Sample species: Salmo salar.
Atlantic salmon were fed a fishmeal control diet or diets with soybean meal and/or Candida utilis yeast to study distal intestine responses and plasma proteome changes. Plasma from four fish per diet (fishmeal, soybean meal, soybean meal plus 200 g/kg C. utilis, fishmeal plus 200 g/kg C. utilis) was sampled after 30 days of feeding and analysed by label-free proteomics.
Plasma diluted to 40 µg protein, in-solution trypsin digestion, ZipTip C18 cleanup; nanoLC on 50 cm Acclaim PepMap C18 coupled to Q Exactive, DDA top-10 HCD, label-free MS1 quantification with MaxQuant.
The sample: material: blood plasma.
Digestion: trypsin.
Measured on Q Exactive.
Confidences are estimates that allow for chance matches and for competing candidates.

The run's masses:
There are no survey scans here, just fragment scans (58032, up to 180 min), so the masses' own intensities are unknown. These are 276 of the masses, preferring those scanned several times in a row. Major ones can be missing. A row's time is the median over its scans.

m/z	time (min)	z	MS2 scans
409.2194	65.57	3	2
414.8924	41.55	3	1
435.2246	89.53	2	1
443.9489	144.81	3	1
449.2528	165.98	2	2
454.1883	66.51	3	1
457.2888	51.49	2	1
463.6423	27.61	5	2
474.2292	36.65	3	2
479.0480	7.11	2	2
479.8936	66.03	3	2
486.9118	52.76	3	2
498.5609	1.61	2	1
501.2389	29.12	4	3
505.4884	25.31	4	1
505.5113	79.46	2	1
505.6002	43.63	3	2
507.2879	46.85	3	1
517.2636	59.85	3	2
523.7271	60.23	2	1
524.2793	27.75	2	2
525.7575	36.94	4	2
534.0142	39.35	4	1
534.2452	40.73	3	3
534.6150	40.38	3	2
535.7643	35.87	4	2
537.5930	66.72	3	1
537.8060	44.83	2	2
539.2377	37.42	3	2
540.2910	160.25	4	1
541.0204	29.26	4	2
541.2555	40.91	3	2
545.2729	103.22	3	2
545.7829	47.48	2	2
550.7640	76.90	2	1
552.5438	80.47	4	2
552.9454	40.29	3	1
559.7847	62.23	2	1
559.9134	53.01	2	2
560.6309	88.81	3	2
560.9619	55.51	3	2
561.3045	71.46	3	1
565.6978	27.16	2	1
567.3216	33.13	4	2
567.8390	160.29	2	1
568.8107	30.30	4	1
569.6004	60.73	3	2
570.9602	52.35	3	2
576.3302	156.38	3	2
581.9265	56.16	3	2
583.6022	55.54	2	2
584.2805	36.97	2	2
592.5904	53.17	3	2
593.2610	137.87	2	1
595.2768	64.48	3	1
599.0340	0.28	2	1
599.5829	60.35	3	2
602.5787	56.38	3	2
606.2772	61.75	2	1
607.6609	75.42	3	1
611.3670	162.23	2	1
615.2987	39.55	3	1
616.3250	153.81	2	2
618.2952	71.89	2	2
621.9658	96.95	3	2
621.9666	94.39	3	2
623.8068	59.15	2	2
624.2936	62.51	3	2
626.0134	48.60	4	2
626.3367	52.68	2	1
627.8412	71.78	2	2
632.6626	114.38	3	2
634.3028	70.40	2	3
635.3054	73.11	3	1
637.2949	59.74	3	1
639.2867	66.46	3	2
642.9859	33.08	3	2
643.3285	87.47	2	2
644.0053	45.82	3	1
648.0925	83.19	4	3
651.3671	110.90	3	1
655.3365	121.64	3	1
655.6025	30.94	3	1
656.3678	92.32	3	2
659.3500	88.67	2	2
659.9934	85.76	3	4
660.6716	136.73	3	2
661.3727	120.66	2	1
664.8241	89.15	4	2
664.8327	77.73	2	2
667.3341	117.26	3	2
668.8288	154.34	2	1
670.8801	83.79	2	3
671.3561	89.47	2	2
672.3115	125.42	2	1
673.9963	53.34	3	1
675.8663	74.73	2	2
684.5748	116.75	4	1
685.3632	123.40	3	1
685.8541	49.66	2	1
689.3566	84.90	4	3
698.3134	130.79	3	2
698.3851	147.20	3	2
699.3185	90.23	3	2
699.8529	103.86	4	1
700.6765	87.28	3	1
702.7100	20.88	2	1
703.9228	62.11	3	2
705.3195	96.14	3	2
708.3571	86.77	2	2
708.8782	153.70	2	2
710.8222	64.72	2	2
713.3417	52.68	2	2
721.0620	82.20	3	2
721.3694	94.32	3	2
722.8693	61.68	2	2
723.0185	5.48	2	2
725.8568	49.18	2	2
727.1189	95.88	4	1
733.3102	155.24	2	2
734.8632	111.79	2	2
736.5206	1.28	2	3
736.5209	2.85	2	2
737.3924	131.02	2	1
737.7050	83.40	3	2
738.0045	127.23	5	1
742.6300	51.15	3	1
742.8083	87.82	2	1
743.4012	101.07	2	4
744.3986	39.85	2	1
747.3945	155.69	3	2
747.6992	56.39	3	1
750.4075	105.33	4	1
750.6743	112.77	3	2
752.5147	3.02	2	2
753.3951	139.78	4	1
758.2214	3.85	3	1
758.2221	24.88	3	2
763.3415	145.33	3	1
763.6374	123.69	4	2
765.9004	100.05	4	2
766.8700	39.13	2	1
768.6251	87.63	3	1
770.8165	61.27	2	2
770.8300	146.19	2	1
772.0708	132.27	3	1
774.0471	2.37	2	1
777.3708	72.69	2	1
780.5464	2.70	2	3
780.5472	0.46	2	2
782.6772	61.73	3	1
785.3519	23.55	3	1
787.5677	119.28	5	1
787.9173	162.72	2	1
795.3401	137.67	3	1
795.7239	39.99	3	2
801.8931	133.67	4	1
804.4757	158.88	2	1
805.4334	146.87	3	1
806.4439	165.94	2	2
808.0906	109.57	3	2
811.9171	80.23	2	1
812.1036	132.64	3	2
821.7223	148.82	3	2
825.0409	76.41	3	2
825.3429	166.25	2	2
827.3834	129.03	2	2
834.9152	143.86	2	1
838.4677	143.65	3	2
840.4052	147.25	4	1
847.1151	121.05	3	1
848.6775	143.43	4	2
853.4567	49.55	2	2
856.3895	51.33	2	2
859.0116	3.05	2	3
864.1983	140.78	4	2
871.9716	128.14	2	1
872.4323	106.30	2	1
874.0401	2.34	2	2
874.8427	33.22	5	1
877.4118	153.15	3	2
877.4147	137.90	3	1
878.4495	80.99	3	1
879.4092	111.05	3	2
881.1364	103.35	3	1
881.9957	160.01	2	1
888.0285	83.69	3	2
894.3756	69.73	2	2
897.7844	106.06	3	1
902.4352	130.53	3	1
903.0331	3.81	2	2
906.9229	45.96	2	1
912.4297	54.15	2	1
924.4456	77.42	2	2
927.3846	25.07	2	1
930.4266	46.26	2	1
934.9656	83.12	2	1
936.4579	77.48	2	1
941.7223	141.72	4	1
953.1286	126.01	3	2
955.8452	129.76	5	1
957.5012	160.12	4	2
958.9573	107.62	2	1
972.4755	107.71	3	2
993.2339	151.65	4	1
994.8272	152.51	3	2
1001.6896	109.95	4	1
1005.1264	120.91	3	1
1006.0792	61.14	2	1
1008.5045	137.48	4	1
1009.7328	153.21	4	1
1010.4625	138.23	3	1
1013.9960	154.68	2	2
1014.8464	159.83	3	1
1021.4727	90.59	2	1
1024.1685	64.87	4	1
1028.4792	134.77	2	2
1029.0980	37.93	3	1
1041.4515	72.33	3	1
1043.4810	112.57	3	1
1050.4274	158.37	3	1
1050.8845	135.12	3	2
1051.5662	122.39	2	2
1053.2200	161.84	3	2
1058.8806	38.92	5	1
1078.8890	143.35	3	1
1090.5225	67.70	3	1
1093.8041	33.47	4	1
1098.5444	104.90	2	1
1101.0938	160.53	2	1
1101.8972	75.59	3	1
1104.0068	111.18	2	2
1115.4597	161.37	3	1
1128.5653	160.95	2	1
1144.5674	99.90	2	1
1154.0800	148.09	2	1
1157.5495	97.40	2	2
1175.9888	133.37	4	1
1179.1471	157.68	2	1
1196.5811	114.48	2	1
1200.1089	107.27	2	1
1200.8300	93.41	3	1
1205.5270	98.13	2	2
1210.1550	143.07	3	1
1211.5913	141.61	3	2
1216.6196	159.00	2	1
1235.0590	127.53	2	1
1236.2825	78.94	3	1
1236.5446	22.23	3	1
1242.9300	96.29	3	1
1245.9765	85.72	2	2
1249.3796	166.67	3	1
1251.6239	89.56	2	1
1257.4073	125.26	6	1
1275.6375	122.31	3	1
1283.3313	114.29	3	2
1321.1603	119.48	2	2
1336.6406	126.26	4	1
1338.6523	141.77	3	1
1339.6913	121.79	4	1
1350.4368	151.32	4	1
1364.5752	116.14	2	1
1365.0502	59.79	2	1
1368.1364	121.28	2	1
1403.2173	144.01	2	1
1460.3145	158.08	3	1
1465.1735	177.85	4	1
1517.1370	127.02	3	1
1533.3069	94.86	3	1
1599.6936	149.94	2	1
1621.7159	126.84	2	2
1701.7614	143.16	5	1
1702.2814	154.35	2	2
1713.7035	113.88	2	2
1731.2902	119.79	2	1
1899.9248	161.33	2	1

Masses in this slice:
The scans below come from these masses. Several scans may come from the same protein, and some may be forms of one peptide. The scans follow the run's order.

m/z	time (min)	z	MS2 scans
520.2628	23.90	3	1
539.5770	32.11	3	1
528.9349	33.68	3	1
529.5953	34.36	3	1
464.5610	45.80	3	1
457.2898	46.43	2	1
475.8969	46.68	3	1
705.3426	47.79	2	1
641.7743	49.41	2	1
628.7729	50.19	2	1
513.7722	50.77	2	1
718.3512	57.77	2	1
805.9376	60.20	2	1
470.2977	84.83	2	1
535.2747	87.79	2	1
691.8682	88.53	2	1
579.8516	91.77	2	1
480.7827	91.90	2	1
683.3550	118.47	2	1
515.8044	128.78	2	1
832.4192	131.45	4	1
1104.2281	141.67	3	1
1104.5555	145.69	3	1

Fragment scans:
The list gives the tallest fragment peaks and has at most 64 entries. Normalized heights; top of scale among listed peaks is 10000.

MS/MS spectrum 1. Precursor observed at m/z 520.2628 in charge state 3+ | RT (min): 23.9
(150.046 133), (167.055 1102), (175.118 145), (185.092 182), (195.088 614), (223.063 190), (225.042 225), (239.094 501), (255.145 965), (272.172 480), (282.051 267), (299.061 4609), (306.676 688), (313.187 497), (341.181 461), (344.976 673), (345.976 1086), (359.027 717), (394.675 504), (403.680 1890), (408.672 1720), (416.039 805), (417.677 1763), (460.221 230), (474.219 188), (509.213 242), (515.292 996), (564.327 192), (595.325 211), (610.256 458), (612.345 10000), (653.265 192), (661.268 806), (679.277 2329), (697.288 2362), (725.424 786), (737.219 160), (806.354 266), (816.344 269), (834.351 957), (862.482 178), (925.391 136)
Sequences that fit:
* HGGEQTSHIPSGVPR, probability 0.99
Source protein: Complement C3 (LOC106595495, A0A1S3QRL5)
Labelled peaks:
175.118 y1
185.092 int. PS
195.088 b2
255.145 y2-NH3
272.172 y2
306.676 y6++
341.181 int. PSGV
408.672 b8-H2O++
417.677 b8++
474.219 b9++
509.213 b5
515.292 y5
610.256 b6
612.345 y6
679.277 b7-H2O
697.288 b7
725.424 y7
806.354 a8
816.344 b8-H2O
834.351 b8
862.482 y8

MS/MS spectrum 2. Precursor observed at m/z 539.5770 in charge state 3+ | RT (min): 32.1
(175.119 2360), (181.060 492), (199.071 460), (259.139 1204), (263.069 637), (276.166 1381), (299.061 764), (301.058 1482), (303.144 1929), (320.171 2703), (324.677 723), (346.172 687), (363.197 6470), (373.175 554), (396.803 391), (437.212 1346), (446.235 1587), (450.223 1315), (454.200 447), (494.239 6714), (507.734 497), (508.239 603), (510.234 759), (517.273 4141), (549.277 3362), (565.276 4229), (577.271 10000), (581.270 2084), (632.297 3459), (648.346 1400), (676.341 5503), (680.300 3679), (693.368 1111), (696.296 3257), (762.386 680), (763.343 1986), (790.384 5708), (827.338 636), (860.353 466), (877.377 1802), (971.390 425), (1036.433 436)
Sequences that fit:
* YRQEVNM[+15.9949]DAMSTR, probability 0.95
Source protein: Complement C3 (LOC106595495, A0A1S3QRL5)
Labelled peaks:
175.119 y1
259.139 y2-NH3
263.069 int. M[+15.9949]D
276.166 y2
303.144 b2-NH3
320.171 b2
346.172 y3-NH3
363.197 y3
494.239 y4
549.277 a4
565.276 y5
577.271 b4
648.346 a5
676.341 b5
680.300 y6
762.386 a6
763.343 y7-CH4SO
790.384 b6
827.338 y7
877.377 y8-CH4SO

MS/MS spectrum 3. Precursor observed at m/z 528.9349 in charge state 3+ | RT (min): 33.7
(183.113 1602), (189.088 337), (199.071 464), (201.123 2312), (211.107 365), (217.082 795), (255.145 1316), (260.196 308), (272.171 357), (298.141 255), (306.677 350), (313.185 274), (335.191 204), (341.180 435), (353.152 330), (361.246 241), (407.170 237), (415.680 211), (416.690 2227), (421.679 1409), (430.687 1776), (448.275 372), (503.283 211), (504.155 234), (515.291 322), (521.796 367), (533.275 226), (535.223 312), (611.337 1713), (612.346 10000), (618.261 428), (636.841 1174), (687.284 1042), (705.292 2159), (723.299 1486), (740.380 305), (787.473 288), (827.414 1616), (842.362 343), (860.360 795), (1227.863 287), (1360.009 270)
Relative to scan 1, this peptide measures about 26.02 Da heavier. Recurring here: that scan's y2, y5, y6 and y6++. Moved by the same mass, divided by the ion's charge: that scan's b5 to 535.223, b7 to 723.299, b8 to 860.360, b8++ to 430.687.
Sequences that fit:
* [+26.0157]-HGGEQTSHIPSGVPR, probability 0.85
Source protein: Complement C3 (LOC106595495, A0A1S3QRL5)
Labelled peaks:
189.088 int. TS
255.145 y2-NH3
272.171 y2
306.677 y6++
341.180 int. PSGV
353.152 b7-H2O++
407.170 b4
421.679 b8-H2O++
430.687 b8++
515.291 y5
535.223 b5
612.346 y6
618.261 b6-H2O
705.292 b7-H2O
723.299 b7
842.362 b8-H2O
860.360 b8

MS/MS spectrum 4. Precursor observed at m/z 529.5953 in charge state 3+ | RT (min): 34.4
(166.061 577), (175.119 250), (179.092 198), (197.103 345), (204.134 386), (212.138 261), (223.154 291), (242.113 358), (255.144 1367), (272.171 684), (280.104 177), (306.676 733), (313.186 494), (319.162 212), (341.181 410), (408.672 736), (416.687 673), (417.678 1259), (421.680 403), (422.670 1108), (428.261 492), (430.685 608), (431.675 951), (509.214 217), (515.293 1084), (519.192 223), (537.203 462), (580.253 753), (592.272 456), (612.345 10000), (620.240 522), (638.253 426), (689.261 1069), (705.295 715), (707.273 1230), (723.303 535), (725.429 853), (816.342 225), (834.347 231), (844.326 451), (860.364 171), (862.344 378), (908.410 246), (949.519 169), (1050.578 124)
Relative to scan 1, the neutral mass is about 28.00 Da heavier. Recurring here: scan 1's y1, y2, y5, y6, y6++ and y7. Shifted by that mass, divided by the ion's charge: that scan's b5 to 537.203, b6 to 638.253, b8 to 862.344, b8++ to 431.675.
Sequences that fit:
* [+27.9949]-HGGEQTSHIPSGVPR, probability 0.90
Source protein: Complement C3 (LOC106595495, A0A1S3QRL5)
Labelled peaks:
166.061 b1
175.119 y1
242.113 int. PSG
255.144 y2-NH3
272.171 y2
280.104 b3
306.676 y6++
341.181 int. PSGV
422.670 b8-H2O++
428.261 y4
431.675 b8++
515.293 y5
519.192 b5-H2O
537.203 b5
612.345 y6
620.240 b6-H2O
638.253 b6
707.273 b7-H2O
725.429 y7
834.347 a8
844.326 b8-H2O
862.344 b8
949.519 y9

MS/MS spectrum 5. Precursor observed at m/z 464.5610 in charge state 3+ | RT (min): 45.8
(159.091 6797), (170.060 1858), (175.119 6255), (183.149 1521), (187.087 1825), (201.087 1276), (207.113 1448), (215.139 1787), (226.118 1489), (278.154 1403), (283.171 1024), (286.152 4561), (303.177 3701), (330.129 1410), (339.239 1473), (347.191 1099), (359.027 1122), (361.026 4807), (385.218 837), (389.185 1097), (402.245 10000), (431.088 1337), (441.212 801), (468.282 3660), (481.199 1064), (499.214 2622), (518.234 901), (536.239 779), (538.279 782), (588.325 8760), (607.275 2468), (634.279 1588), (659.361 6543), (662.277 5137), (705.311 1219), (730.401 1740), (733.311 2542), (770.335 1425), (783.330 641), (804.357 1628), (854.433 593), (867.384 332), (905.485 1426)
Sequences that fit:
* KED[-18.0106]GSYAAWVQR, probability 0.60
* KE[-18.0106]DGSYAAWVQR, probability 0.15
* KEDGS[-18.0106]YAAWVQR, probability 0.10
Source protein: Complement C3 (LOC106595495, A0A1S3QRL5)
Labelled peaks for the leading candidate:
159.091 W immonium
175.119 y1
286.152 y2-NH3
303.177 y2
385.218 y3-NH3
402.245 y3
481.199 b5-H2O
499.214 b5
588.325 y4
634.279 a6
659.361 y5
662.277 b6
730.401 y6
733.311 b7
804.357 b8

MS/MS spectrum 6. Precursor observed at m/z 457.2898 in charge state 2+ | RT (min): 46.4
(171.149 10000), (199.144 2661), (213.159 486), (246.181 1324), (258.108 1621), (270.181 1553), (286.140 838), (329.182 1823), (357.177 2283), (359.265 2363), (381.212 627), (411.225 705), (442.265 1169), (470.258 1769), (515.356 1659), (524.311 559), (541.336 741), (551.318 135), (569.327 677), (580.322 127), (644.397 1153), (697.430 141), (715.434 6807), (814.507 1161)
Sequences that fit:
* VVAEGVLVK, probability 0.99
Source protein: Complement C3 (LOC106595495, A0A1S3QRL5)
Labelled peaks:
171.149 a2
199.144 b2
213.159 int. VL
246.181 y2
258.108 int. AEG
270.181 b3
286.140 int. EGV
357.177 int. VAEG
359.265 y3
381.212 b4-H2O
515.356 y5
644.397 y6
697.430 y7-H2O
715.434 y7
814.507 y8

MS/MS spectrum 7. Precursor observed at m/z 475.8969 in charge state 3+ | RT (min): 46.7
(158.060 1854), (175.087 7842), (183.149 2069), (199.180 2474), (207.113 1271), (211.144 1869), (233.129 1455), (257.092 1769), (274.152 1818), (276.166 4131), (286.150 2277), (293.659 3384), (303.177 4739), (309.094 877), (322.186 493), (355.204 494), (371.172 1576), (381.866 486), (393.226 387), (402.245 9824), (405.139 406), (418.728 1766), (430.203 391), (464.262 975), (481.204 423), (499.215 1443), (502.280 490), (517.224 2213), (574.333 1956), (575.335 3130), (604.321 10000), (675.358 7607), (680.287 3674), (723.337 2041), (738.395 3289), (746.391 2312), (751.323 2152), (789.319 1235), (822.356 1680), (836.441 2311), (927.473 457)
Sequences that fit:
* KEDGSYAAW[+15.9949]VQR, probability 0.90
Source protein: Complement C3 (LOC106595495, A0A1S3QRL5)
Labelled peaks:
286.150 y2-NH3
303.177 y2
402.245 y3
499.215 b5-H2O
517.224 b5
604.321 y4
675.358 y5
680.287 b6
746.391 y6
751.323 b7
822.356 b8

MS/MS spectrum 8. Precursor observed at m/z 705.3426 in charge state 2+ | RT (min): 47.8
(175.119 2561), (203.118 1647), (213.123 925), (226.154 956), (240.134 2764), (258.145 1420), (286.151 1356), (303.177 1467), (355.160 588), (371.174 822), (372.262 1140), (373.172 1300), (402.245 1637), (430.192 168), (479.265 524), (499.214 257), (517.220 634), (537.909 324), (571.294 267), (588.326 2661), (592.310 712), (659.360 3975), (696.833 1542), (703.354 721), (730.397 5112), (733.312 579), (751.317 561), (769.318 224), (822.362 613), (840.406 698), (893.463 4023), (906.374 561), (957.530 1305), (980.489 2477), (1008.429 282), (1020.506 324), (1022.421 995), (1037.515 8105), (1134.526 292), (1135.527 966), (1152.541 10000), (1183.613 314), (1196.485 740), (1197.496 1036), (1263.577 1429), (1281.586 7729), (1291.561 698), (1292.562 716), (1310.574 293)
Against scan 7, this peptide measures about 16.00 Da lighter. Recurring here: scan 7's b5, b7, b8, y2 and y3. Moved by the same mass: scan 7's y4 to 588.326, y5 to 659.360, y6 to 730.397.
Sequences that fit:
* KEDGSYAAWVQR, probability 0.99
Source protein: Complement C3 (LOC106595495, A0A1S3QRL5)
Labelled peaks:
175.119 y1
240.134 b2-H2O
258.145 b2
286.151 y2-NH3
303.177 y2
355.160 b3-H2O
373.172 b3
402.245 y3
430.192 b4
499.214 b5-H2O
517.220 b5
571.294 y4-NH3
588.326 y4
659.360 y5
696.833 p-NH3++
730.397 y6
733.312 b7-H2O
751.317 b7
822.362 b8
893.463 y7
980.489 y8
1037.515 y9
1134.526 y10-H2O
1152.541 y10
1263.577 y11-H2O
1281.586 y11

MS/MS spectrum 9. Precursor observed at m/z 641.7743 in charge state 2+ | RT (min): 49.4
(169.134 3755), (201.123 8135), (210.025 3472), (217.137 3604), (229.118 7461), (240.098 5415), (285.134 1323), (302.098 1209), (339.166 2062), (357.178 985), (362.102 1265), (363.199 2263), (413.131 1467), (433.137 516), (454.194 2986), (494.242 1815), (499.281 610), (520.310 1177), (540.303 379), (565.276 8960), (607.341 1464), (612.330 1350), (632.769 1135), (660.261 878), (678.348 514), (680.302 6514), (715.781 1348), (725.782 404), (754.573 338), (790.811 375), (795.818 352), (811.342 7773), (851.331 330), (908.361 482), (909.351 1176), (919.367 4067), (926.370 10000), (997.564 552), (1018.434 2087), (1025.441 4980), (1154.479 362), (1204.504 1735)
Against scan 2, this peptide measures about 334.18 Da lighter. The peaks in common include that scan's y3, y4, y5 and y6.
Sequences that fit:
* QEVN[+0.9840]MDAMSTR, probability 0.99
Source protein: Complement C3 (LOC106595495, A0A1S3QRL5)
Labelled peaks:
201.123 int. EV-CO
229.118 int. EV
240.098 b2-H2O
339.166 b3-H2O
357.178 b3
362.102 int. N[+0.9840]MD
363.199 y3
433.137 int. N[+0.9840]MDA
454.194 b4-H2O
494.242 y4
565.276 y5
632.769 p-H2O++
680.302 y6
811.342 y7
908.361 y8-H2O
909.351 y8-NH3
926.370 y8
1025.441 y9
1154.479 y10

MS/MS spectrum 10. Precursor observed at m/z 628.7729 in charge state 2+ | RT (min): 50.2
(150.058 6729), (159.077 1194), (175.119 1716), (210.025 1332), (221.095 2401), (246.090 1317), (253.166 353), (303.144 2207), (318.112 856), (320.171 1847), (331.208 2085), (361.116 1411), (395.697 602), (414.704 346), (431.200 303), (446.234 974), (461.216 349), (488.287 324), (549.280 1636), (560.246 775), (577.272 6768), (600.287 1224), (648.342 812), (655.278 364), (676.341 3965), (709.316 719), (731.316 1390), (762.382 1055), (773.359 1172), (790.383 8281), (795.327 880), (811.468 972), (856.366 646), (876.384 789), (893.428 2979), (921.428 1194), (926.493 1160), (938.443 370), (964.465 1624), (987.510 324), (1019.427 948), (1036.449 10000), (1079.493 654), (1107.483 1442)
Against scan 2, this peptide measures about 360.18 Da lighter. Shared peaks include scan 2's b2, b4, b5 and b6.
Sequences that fit:
* YRQEVNMDAM, probability 0.99
Source protein: Complement C3 (LOC106595495, A0A1S3QRL5)
Labelled peaks:
150.058 y1
221.095 y2
246.090 int. NM
303.144 b2-NH3
318.112 y3-H2O
320.171 b2
361.116 int. NMD
395.697 b6++
431.200 b3-NH3
461.216 b7++
549.280 a4
560.246 b4-NH3
577.272 b4
648.342 a5
676.341 b5
773.359 b6-NH3
790.383 b6
893.428 a7
921.428 b7
1019.427 b8-NH3
1036.449 b8
1079.493 a9
1107.483 b9

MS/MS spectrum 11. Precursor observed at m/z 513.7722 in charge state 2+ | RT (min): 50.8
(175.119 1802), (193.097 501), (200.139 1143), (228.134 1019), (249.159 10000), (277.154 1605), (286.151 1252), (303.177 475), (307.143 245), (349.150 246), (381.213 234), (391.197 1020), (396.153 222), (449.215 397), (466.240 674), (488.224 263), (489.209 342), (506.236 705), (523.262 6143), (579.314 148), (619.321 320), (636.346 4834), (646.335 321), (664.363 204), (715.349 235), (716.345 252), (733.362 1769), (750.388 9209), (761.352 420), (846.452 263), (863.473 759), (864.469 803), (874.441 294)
Sequences that fit:
* YINIGYQR, probability 0.99
Source protein: Complement C3 (LOC106595495, A0A1S3QRL5)
Labelled peaks:
175.119 y1
200.139 int. IN-CO
228.134 int. IN
249.159 a2
277.154 b2
286.151 y2-NH3
303.177 y2
349.150 int. GYQ
391.197 b3
449.215 y3-NH3
466.240 y3
506.236 y4-NH3
523.262 y4
619.321 y5-NH3
636.346 y5
733.362 y6-NH3
750.388 y6
846.452 y7-NH3
863.473 y7
864.469 y7 13C

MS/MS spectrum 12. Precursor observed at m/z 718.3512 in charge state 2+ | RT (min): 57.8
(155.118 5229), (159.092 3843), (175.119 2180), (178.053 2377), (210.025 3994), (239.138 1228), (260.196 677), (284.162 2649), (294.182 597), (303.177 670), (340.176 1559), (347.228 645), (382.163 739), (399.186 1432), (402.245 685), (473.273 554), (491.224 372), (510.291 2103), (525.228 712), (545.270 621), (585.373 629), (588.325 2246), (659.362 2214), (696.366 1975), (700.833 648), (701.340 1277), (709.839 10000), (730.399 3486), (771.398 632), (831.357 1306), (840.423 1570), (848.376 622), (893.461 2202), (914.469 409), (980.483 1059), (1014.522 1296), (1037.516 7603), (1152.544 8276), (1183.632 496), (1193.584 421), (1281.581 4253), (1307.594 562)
Compared with scan 8, the neutral mass is about 26.02 Da heavier. The peaks in common include scan 8's y3, y4, y5, y6, y7, y9, y10 and y11. Shifted by that mass: scan 8's b2 to 284.162, b3 to 399.186, b8 to 848.376.
Sequences that fit:
* [+26.0157]-KEDGSYAAWVQR, probability 0.90
Source protein: Complement C3 (LOC106595495, A0A1S3QRL5)
Labelled peaks:
155.118 b1
159.092 W immonium
175.119 y1
284.162 b2
303.177 y2
382.163 b3-NH3
399.186 b3
402.245 y3
525.228 b5-H2O
588.325 y4
659.362 y5
709.839 p-NH3++
730.399 y6
831.357 b8-NH3
848.376 b8
893.461 y7
1037.516 y9
1152.544 y10
1281.581 y11

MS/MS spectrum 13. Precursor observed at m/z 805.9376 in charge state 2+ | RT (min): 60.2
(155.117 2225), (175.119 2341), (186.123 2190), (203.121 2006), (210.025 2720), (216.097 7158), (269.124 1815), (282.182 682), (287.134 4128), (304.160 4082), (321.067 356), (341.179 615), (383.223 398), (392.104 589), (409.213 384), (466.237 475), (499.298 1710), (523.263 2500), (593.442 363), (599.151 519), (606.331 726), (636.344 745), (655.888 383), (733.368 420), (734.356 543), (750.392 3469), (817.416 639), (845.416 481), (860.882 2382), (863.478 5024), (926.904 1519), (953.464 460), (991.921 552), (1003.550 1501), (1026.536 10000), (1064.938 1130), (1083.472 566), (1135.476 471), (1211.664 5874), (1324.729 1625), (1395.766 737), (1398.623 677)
Against scan 11, the neutral mass is about 584.33 Da heavier. Recurring here: that scan's y1, y3, y4, y5, y6 and y7.
Sequences that fit:
* NTAIK[+57.0215]YINIGYQR, probability 0.90
Source protein: Complement C3 (LOC106595495, A0A1S3QRL5)
Labelled peaks:
175.119 y1
216.097 b2
269.124 b3-H2O
287.134 b3
466.237 y3
523.263 y4
606.331 y9++
636.344 y5
733.368 y6-NH3
750.392 y6
863.478 y7
1026.536 y8
1211.664 y9
1324.729 y10
1395.766 y11

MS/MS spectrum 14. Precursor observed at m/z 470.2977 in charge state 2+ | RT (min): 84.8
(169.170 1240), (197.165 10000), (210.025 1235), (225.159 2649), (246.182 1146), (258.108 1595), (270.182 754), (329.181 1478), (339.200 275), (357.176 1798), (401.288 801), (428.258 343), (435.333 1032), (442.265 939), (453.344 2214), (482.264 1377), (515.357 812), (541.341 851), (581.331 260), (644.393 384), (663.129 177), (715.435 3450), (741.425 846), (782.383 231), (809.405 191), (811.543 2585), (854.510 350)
Compared with scan 6, the neutral mass is about 26.02 Da heavier. The peaks in common include scan 6's y2, y5, y6 and y7. Moved by the same mass: scan 6's b2 to 225.159.
Sequences that fit:
* [+26.0157]-VVAEGVLVK, probability 0.85
Source protein: Complement C3 (LOC106595495, A0A1S3QRL5)
Labelled peaks:
197.165 a2
225.159 b2
246.182 y2
258.108 int. AEG
270.182 int. GVL
357.176 int. VAEG
482.264 b5
515.357 y5
581.331 b6
644.393 y6
715.435 y7

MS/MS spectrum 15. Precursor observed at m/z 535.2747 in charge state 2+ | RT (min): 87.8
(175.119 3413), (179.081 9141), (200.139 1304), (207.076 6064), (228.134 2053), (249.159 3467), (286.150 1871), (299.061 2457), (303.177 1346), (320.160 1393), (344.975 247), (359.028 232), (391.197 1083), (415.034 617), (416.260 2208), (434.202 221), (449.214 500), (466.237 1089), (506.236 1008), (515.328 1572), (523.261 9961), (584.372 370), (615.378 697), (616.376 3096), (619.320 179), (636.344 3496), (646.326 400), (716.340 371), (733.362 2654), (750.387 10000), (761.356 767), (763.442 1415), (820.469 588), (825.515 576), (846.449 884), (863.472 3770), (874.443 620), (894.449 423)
Relative to scan 11, this peptide measures about 43.01 Da heavier. Recurring here: that scan's y1, y2, y3, y4, y5, y6 and y7. Moved by the same mass: that scan's b2 to 320.160, b3 to 434.202.
Sequences that fit:
* [+43.0058]-YINIGYQR, probability 0.90
Source protein: Complement C3 (LOC106595495, A0A1S3QRL5)
Labelled peaks:
175.119 y1
179.081 a1
200.139 int. IN-CO
207.076 b1
228.134 int. IN
286.150 y2-NH3
303.177 y2
320.160 b2
434.202 b3
449.214 y3-NH3
466.237 y3
506.236 y4-NH3
523.261 y4
619.320 y5-NH3
636.344 y5
733.362 y6-NH3
750.387 y6
846.449 y7-NH3
863.472 y7

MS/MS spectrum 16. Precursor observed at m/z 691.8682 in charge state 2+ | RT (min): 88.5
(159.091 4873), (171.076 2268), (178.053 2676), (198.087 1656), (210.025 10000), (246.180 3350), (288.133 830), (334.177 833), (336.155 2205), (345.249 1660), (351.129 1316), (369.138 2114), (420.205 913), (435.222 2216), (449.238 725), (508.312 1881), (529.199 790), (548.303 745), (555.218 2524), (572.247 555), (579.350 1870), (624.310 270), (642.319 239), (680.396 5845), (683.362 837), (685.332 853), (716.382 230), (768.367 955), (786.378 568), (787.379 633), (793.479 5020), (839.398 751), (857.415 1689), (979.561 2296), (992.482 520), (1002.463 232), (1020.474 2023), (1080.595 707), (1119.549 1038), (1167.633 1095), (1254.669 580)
Sequences that fit:
* QSSTWLTAYVVK, probability 0.99
Source protein: Complement C3 (LOC106595495, A0A1S3QRL5)
Labelled peaks:
159.091 W immonium
198.087 b2-H2O
246.180 y2
288.133 int. TW
334.177 int. AYV
336.155 int. TAY
345.249 y3
435.222 int. TAYV
449.238 int. LTAY
508.312 y4
572.247 b5-H2O
579.350 y5
680.396 y6
685.332 b6-H2O
786.378 b7-H2O
793.479 y7
857.415 b8-H2O
979.561 y8
1020.474 b9-H2O
1080.595 y9
1119.549 b10-H2O
1167.633 y10
1254.669 y11

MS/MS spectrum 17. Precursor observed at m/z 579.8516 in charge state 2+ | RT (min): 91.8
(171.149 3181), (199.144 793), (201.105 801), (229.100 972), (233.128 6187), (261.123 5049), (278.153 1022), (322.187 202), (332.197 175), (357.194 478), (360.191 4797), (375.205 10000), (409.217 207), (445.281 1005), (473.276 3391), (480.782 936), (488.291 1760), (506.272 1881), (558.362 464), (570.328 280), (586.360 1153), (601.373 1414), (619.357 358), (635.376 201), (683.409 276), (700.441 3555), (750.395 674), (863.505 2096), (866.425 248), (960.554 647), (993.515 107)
Sequences that fit:
* VVPYVIIPMK, probability 0.99
Source protein: Complement C3 (LOC106595495, A0A1S3QRL5)
Labelled peaks:
171.149 a2
199.144 b2
201.105 int. PM-CO
229.100 int. PM
261.123 y2-NH3
278.153 y2
357.194 y3-H2O
360.191 int. VPY
375.205 y3
473.276 int. PYVI
480.782 y8++
488.291 y4
586.360 int. PYVII
601.373 y5
683.409 y6-NH3
700.441 y6
863.505 y7
960.554 y8

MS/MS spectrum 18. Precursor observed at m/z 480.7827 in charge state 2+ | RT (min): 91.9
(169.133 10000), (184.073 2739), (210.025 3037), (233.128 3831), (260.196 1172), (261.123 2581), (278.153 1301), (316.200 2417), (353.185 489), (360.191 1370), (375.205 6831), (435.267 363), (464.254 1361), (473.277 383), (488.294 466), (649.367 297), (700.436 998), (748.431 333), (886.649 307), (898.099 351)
Against scan 17, this peptide measures about 198.14 Da lighter. Shared peaks include that scan's y2, y3, y4 and y6.
Sequences that fit:
* PYVIIPMK, probability 0.99
Source protein: Complement C3 (LOC106595495, A0A1S3QRL5)
Labelled peaks:
233.128 a2
261.123 b2
278.153 y2
360.191 b3
375.205 y3
473.277 b4
488.294 y4
700.436 y6

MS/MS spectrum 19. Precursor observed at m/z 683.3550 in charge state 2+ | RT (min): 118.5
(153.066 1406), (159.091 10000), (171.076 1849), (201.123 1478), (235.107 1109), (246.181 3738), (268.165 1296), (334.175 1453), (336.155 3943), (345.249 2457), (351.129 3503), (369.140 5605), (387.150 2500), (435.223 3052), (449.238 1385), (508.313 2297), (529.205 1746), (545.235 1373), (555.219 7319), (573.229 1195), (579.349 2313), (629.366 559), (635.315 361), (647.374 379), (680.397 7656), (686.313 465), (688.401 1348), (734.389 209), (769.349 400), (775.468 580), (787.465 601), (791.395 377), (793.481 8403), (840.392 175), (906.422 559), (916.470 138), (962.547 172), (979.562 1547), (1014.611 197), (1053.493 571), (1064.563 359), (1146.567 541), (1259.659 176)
Against scan 16, this peptide measures about 17.03 Da lighter. The peaks in common include that scan's y2, y3, y4, y5, y6, y7 and y8.
Sequences that fit:
* [-17.0265]-QSSTWLTAYVVK, probability 0.99
Source protein: Complement C3 (LOC106595495, A0A1S3QRL5)
Labelled peaks:
159.091 W immonium
171.076 a2
235.107 int. AY
246.181 y2
334.175 int. AYV
336.155 int. TAY
345.249 y3
369.140 b4-H2O
387.150 b4
435.223 int. TAYV
449.238 int. LTAY
508.313 y4
545.235 a5
555.219 b5-H2O
573.229 b5
579.349 y5
680.397 y6
686.313 b6
769.349 b7-H2O
775.468 y7-H2O
793.481 y7
840.392 b8-H2O
979.562 y8

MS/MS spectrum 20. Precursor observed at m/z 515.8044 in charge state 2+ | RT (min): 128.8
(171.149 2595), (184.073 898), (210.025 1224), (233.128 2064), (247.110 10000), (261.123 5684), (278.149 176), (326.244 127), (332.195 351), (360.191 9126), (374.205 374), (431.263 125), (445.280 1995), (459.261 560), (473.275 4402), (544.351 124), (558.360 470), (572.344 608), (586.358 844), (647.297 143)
Relative to scan 17, the neutral mass is about 128.09 Da lighter. Shifted by that mass: scan 17's y3 to 247.110 (y2 here), y4 to 360.191 (y3 here), y5 to 473.275 (y4 here), y6 to 572.344 (y5 here).
Sequences that fit:
* VVPYVIIPM, probability 0.95
Source protein: Complement C3 (LOC106595495, A0A1S3QRL5)
Labelled peaks:
171.149 a2
233.128 int. PY-CO
247.110 y2
261.123 int. PY
326.244 int. VII
360.191 y3
431.263 a4
459.261 b4
473.275 y4
572.344 y5
586.358 int. PYVII

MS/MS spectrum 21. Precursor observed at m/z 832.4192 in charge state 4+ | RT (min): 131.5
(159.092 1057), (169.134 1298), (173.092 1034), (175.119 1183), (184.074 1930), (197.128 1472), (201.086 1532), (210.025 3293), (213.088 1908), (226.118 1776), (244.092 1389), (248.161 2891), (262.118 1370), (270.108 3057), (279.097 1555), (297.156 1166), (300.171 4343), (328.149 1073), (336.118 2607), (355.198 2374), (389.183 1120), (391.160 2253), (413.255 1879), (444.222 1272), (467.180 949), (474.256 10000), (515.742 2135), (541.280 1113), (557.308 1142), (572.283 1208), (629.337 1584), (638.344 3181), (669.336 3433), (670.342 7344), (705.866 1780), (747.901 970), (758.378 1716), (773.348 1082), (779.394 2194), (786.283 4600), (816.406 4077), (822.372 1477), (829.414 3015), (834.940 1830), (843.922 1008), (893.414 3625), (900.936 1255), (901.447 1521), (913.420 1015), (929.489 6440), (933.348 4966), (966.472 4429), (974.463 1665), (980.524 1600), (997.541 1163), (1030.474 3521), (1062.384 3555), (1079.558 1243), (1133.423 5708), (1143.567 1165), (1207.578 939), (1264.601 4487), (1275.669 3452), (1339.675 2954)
Sequences that fit:
* WLILNTQQPDGIFNEFAPVIHAEM[+15.9949]TGNVR, probability 0.99
Source protein: Complement C3 (LOC106595495, A0A1S3QRL5)
Labelled peaks:
159.092 W immonium
175.119 y1
270.108 int. PDG
300.171 b2
391.160 int. FNE
413.255 b3
515.742 y9++
572.283 y10++
629.337 y6-CH4SO
638.344 y12-CH4SO++
670.342 y12++
705.866 y13++
758.378 y7-CH4SO
779.394 y14++
822.372 y7
829.414 y8-CH4SO
843.922 y15++
893.414 y8
900.936 y16++
966.472 y9-CH4SO
974.463 y17++
980.524 b8-NH3
997.541 b8
1030.474 y9
1079.558 y10-CH4SO
1143.567 y10
1339.675 y12

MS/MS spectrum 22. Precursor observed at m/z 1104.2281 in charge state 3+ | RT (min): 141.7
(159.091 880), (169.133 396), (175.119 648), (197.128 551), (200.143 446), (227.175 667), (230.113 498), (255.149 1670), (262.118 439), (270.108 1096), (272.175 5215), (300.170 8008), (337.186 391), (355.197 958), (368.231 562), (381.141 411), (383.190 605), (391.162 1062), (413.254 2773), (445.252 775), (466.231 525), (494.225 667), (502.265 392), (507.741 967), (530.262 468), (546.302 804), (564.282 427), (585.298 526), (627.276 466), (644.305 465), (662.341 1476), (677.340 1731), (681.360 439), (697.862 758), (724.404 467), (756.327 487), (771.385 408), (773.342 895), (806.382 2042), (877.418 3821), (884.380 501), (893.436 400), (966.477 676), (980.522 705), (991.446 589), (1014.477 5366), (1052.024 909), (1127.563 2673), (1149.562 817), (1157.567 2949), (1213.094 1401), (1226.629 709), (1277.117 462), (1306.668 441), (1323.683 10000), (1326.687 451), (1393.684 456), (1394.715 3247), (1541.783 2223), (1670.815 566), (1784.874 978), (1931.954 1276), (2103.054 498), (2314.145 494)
Against scan 21, this peptide measures about 15.99 Da lighter. The peaks in common include that scan's b2, b3 and y1. Shifted by that mass, divided by the ion's charge: that scan's y7 to 806.382, y8 to 877.418, y9 to 1014.477, y9++ to 507.741, y10 to 1127.563.
Sequences that fit:
* WLILNTQQPDGIFNEFAPVIHAEMTGNVR, probability 0.99
Source protein: Complement C3 (LOC106595495, A0A1S3QRL5)
Labelled peaks:
159.091 W immonium
169.133 int. PV-CO
175.119 y1
197.128 int. PV
227.175 int. LI
230.113 int. TQ
262.118 int. FN
270.108 int. PDG
272.175 a2
300.170 b2
383.190 int. PDGI
391.162 int. FNE
413.254 b3
445.252 y4
507.741 y9++
530.262 int. PDGIF
546.302 y5
564.282 y10++
644.305 int. PDGIFN
662.341 y12++
677.340 y6
697.862 y13++
724.404 b6-NH3
806.382 y7
877.418 y8
966.477 y17++
980.522 b8-NH3
1014.477 y9
1127.563 y10
1157.567 y21++
1213.094 y22-NH3++
1226.629 y11
1277.117 y23-NH3++
1306.668 y12-NH3
1323.683 y12
1394.715 y13
1541.783 y14
1670.815 y15
1784.874 y16
1931.954 y17
2314.145 y21

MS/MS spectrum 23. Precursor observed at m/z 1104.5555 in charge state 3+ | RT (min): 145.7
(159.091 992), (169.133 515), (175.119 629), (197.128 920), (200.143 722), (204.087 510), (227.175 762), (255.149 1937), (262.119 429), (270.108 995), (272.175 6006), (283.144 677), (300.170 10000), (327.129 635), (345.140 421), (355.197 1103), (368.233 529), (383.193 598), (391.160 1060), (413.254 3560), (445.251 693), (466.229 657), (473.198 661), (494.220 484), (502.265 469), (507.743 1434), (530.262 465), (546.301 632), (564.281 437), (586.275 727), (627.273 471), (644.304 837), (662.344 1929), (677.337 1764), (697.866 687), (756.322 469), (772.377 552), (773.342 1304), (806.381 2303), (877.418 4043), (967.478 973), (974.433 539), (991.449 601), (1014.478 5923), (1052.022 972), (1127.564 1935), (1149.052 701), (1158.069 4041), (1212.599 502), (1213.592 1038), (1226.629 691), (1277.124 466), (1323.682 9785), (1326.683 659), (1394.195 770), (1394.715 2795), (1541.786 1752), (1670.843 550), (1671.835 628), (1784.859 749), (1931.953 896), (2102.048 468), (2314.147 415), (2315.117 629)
Relative to scan 22, this peptide measures about 0.98 Da heavier. Shared peaks include scan 22's y10++, y11, y12, y12++, y13, y13++, y14 and y15. Moved by the same mass, divided by the ion's charge: that scan's y21 to 2315.117, y21++ to 1158.069.
Sequences that fit:
* WLILNTQQPDGIFN[+0.9840]EFAPVIHAEMTGNVR, probability 0.75
Source protein: Complement C3 (LOC106595495, A0A1S3QRL5), if the peptide is right
Labelled peaks:
159.091 W immonium
169.133 int. PV-CO
175.119 y1
197.128 int. PV
227.175 int. LI
270.108 int. PDG
272.175 a2
300.170 b2
383.193 int. PDGI
413.254 b3
445.251 y4
507.743 y9++
530.262 int. PDGIF
546.301 y5
564.281 y10++
662.344 y12++
677.337 y6
697.866 y13++
806.381 y7
877.418 y8
1014.478 y9
1052.022 y19++
1127.564 y10
1149.052 y21-H2O++
1158.069 y21++
1226.629 y11
1277.124 y23-H2O++
1323.682 y12
1394.715 y13
1541.786 y14
1670.843 y15
1671.835 y15 13C
2315.117 y21

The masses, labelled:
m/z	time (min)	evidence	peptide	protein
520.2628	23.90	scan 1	HGGEQTSHIPSGVPR	Complement C3 (A0A1S3QRL5)
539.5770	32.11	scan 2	YRQEVNM[+15.9949]DAMSTR	Complement C3 (A0A1S3QRL5)
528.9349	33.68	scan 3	[+26.0157]-HGGEQTSHIPSGVPR	Complement C3 (A0A1S3QRL5)
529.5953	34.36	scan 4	[+27.9949]-HGGEQTSHIPSGVPR	Complement C3 (A0A1S3QRL5)
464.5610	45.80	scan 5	KED[-18.0106]GSYAAWVQR (site uncertain)	Complement C3 (A0A1S3QRL5)
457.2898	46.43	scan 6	VVAEGVLVK	Complement C3 (A0A1S3QRL5)
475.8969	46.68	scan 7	KEDGSYAAW[+15.9949]VQR	Complement C3 (A0A1S3QRL5)
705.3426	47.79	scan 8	KEDGSYAAWVQR	Complement C3 (A0A1S3QRL5)
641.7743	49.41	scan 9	QEVN[+0.9840]MDAMSTR	Complement C3 (A0A1S3QRL5)
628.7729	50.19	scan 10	YRQEVNMDAM	Complement C3 (A0A1S3QRL5)
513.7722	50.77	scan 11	YINIGYQR	Complement C3 (A0A1S3QRL5)
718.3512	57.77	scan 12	[+26.0157]-KEDGSYAAWVQR	Complement C3 (A0A1S3QRL5)
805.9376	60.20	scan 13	NTAIK[+57.0215]YINIGYQR	Complement C3 (A0A1S3QRL5)
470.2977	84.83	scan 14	[+26.0157]-VVAEGVLVK	Complement C3 (A0A1S3QRL5)
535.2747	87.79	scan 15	[+43.0058]-YINIGYQR	Complement C3 (A0A1S3QRL5)
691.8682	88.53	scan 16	QSSTWLTAYVVK	Complement C3 (A0A1S3QRL5)
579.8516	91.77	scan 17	VVPYVIIPMK	Complement C3 (A0A1S3QRL5)
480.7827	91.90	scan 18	PYVIIPMK	Complement C3 (A0A1S3QRL5)
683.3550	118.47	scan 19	[-17.0265]-QSSTWLTAYVVK	Complement C3 (A0A1S3QRL5)
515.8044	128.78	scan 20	VVPYVIIPM	Complement C3 (A0A1S3QRL5)
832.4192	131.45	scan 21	WLILNTQQPDGIFNEFAPVIHAEM[+15.9949]TGNVR	Complement C3 (A0A1S3QRL5)
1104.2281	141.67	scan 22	WLILNTQQPDGIFNEFAPVIHAEMTGNVR	Complement C3 (A0A1S3QRL5)
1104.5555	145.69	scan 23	WLILNTQQPDGIFN[+0.9840]EFAPVIHAEMTGNVR (uncertain)	Complement C3 (A0A1S3QRL5), if the peptide is right

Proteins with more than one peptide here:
- Scans 1, 2, 3, 4, 5, 6, 7, 8, 9, 10, 11, 12, 13, 14, 15, 16, 17, 18, 19, 20, 21 and 22: 13 peptides of Complement C3 (LOC106595495, A0A1S3QRL5). These scans cover residues 886-908, 935-943, 955-969, 1045-1057, 1063-1086 and 1108-1136 of its 1664 residues. Scan 23 may belong here too.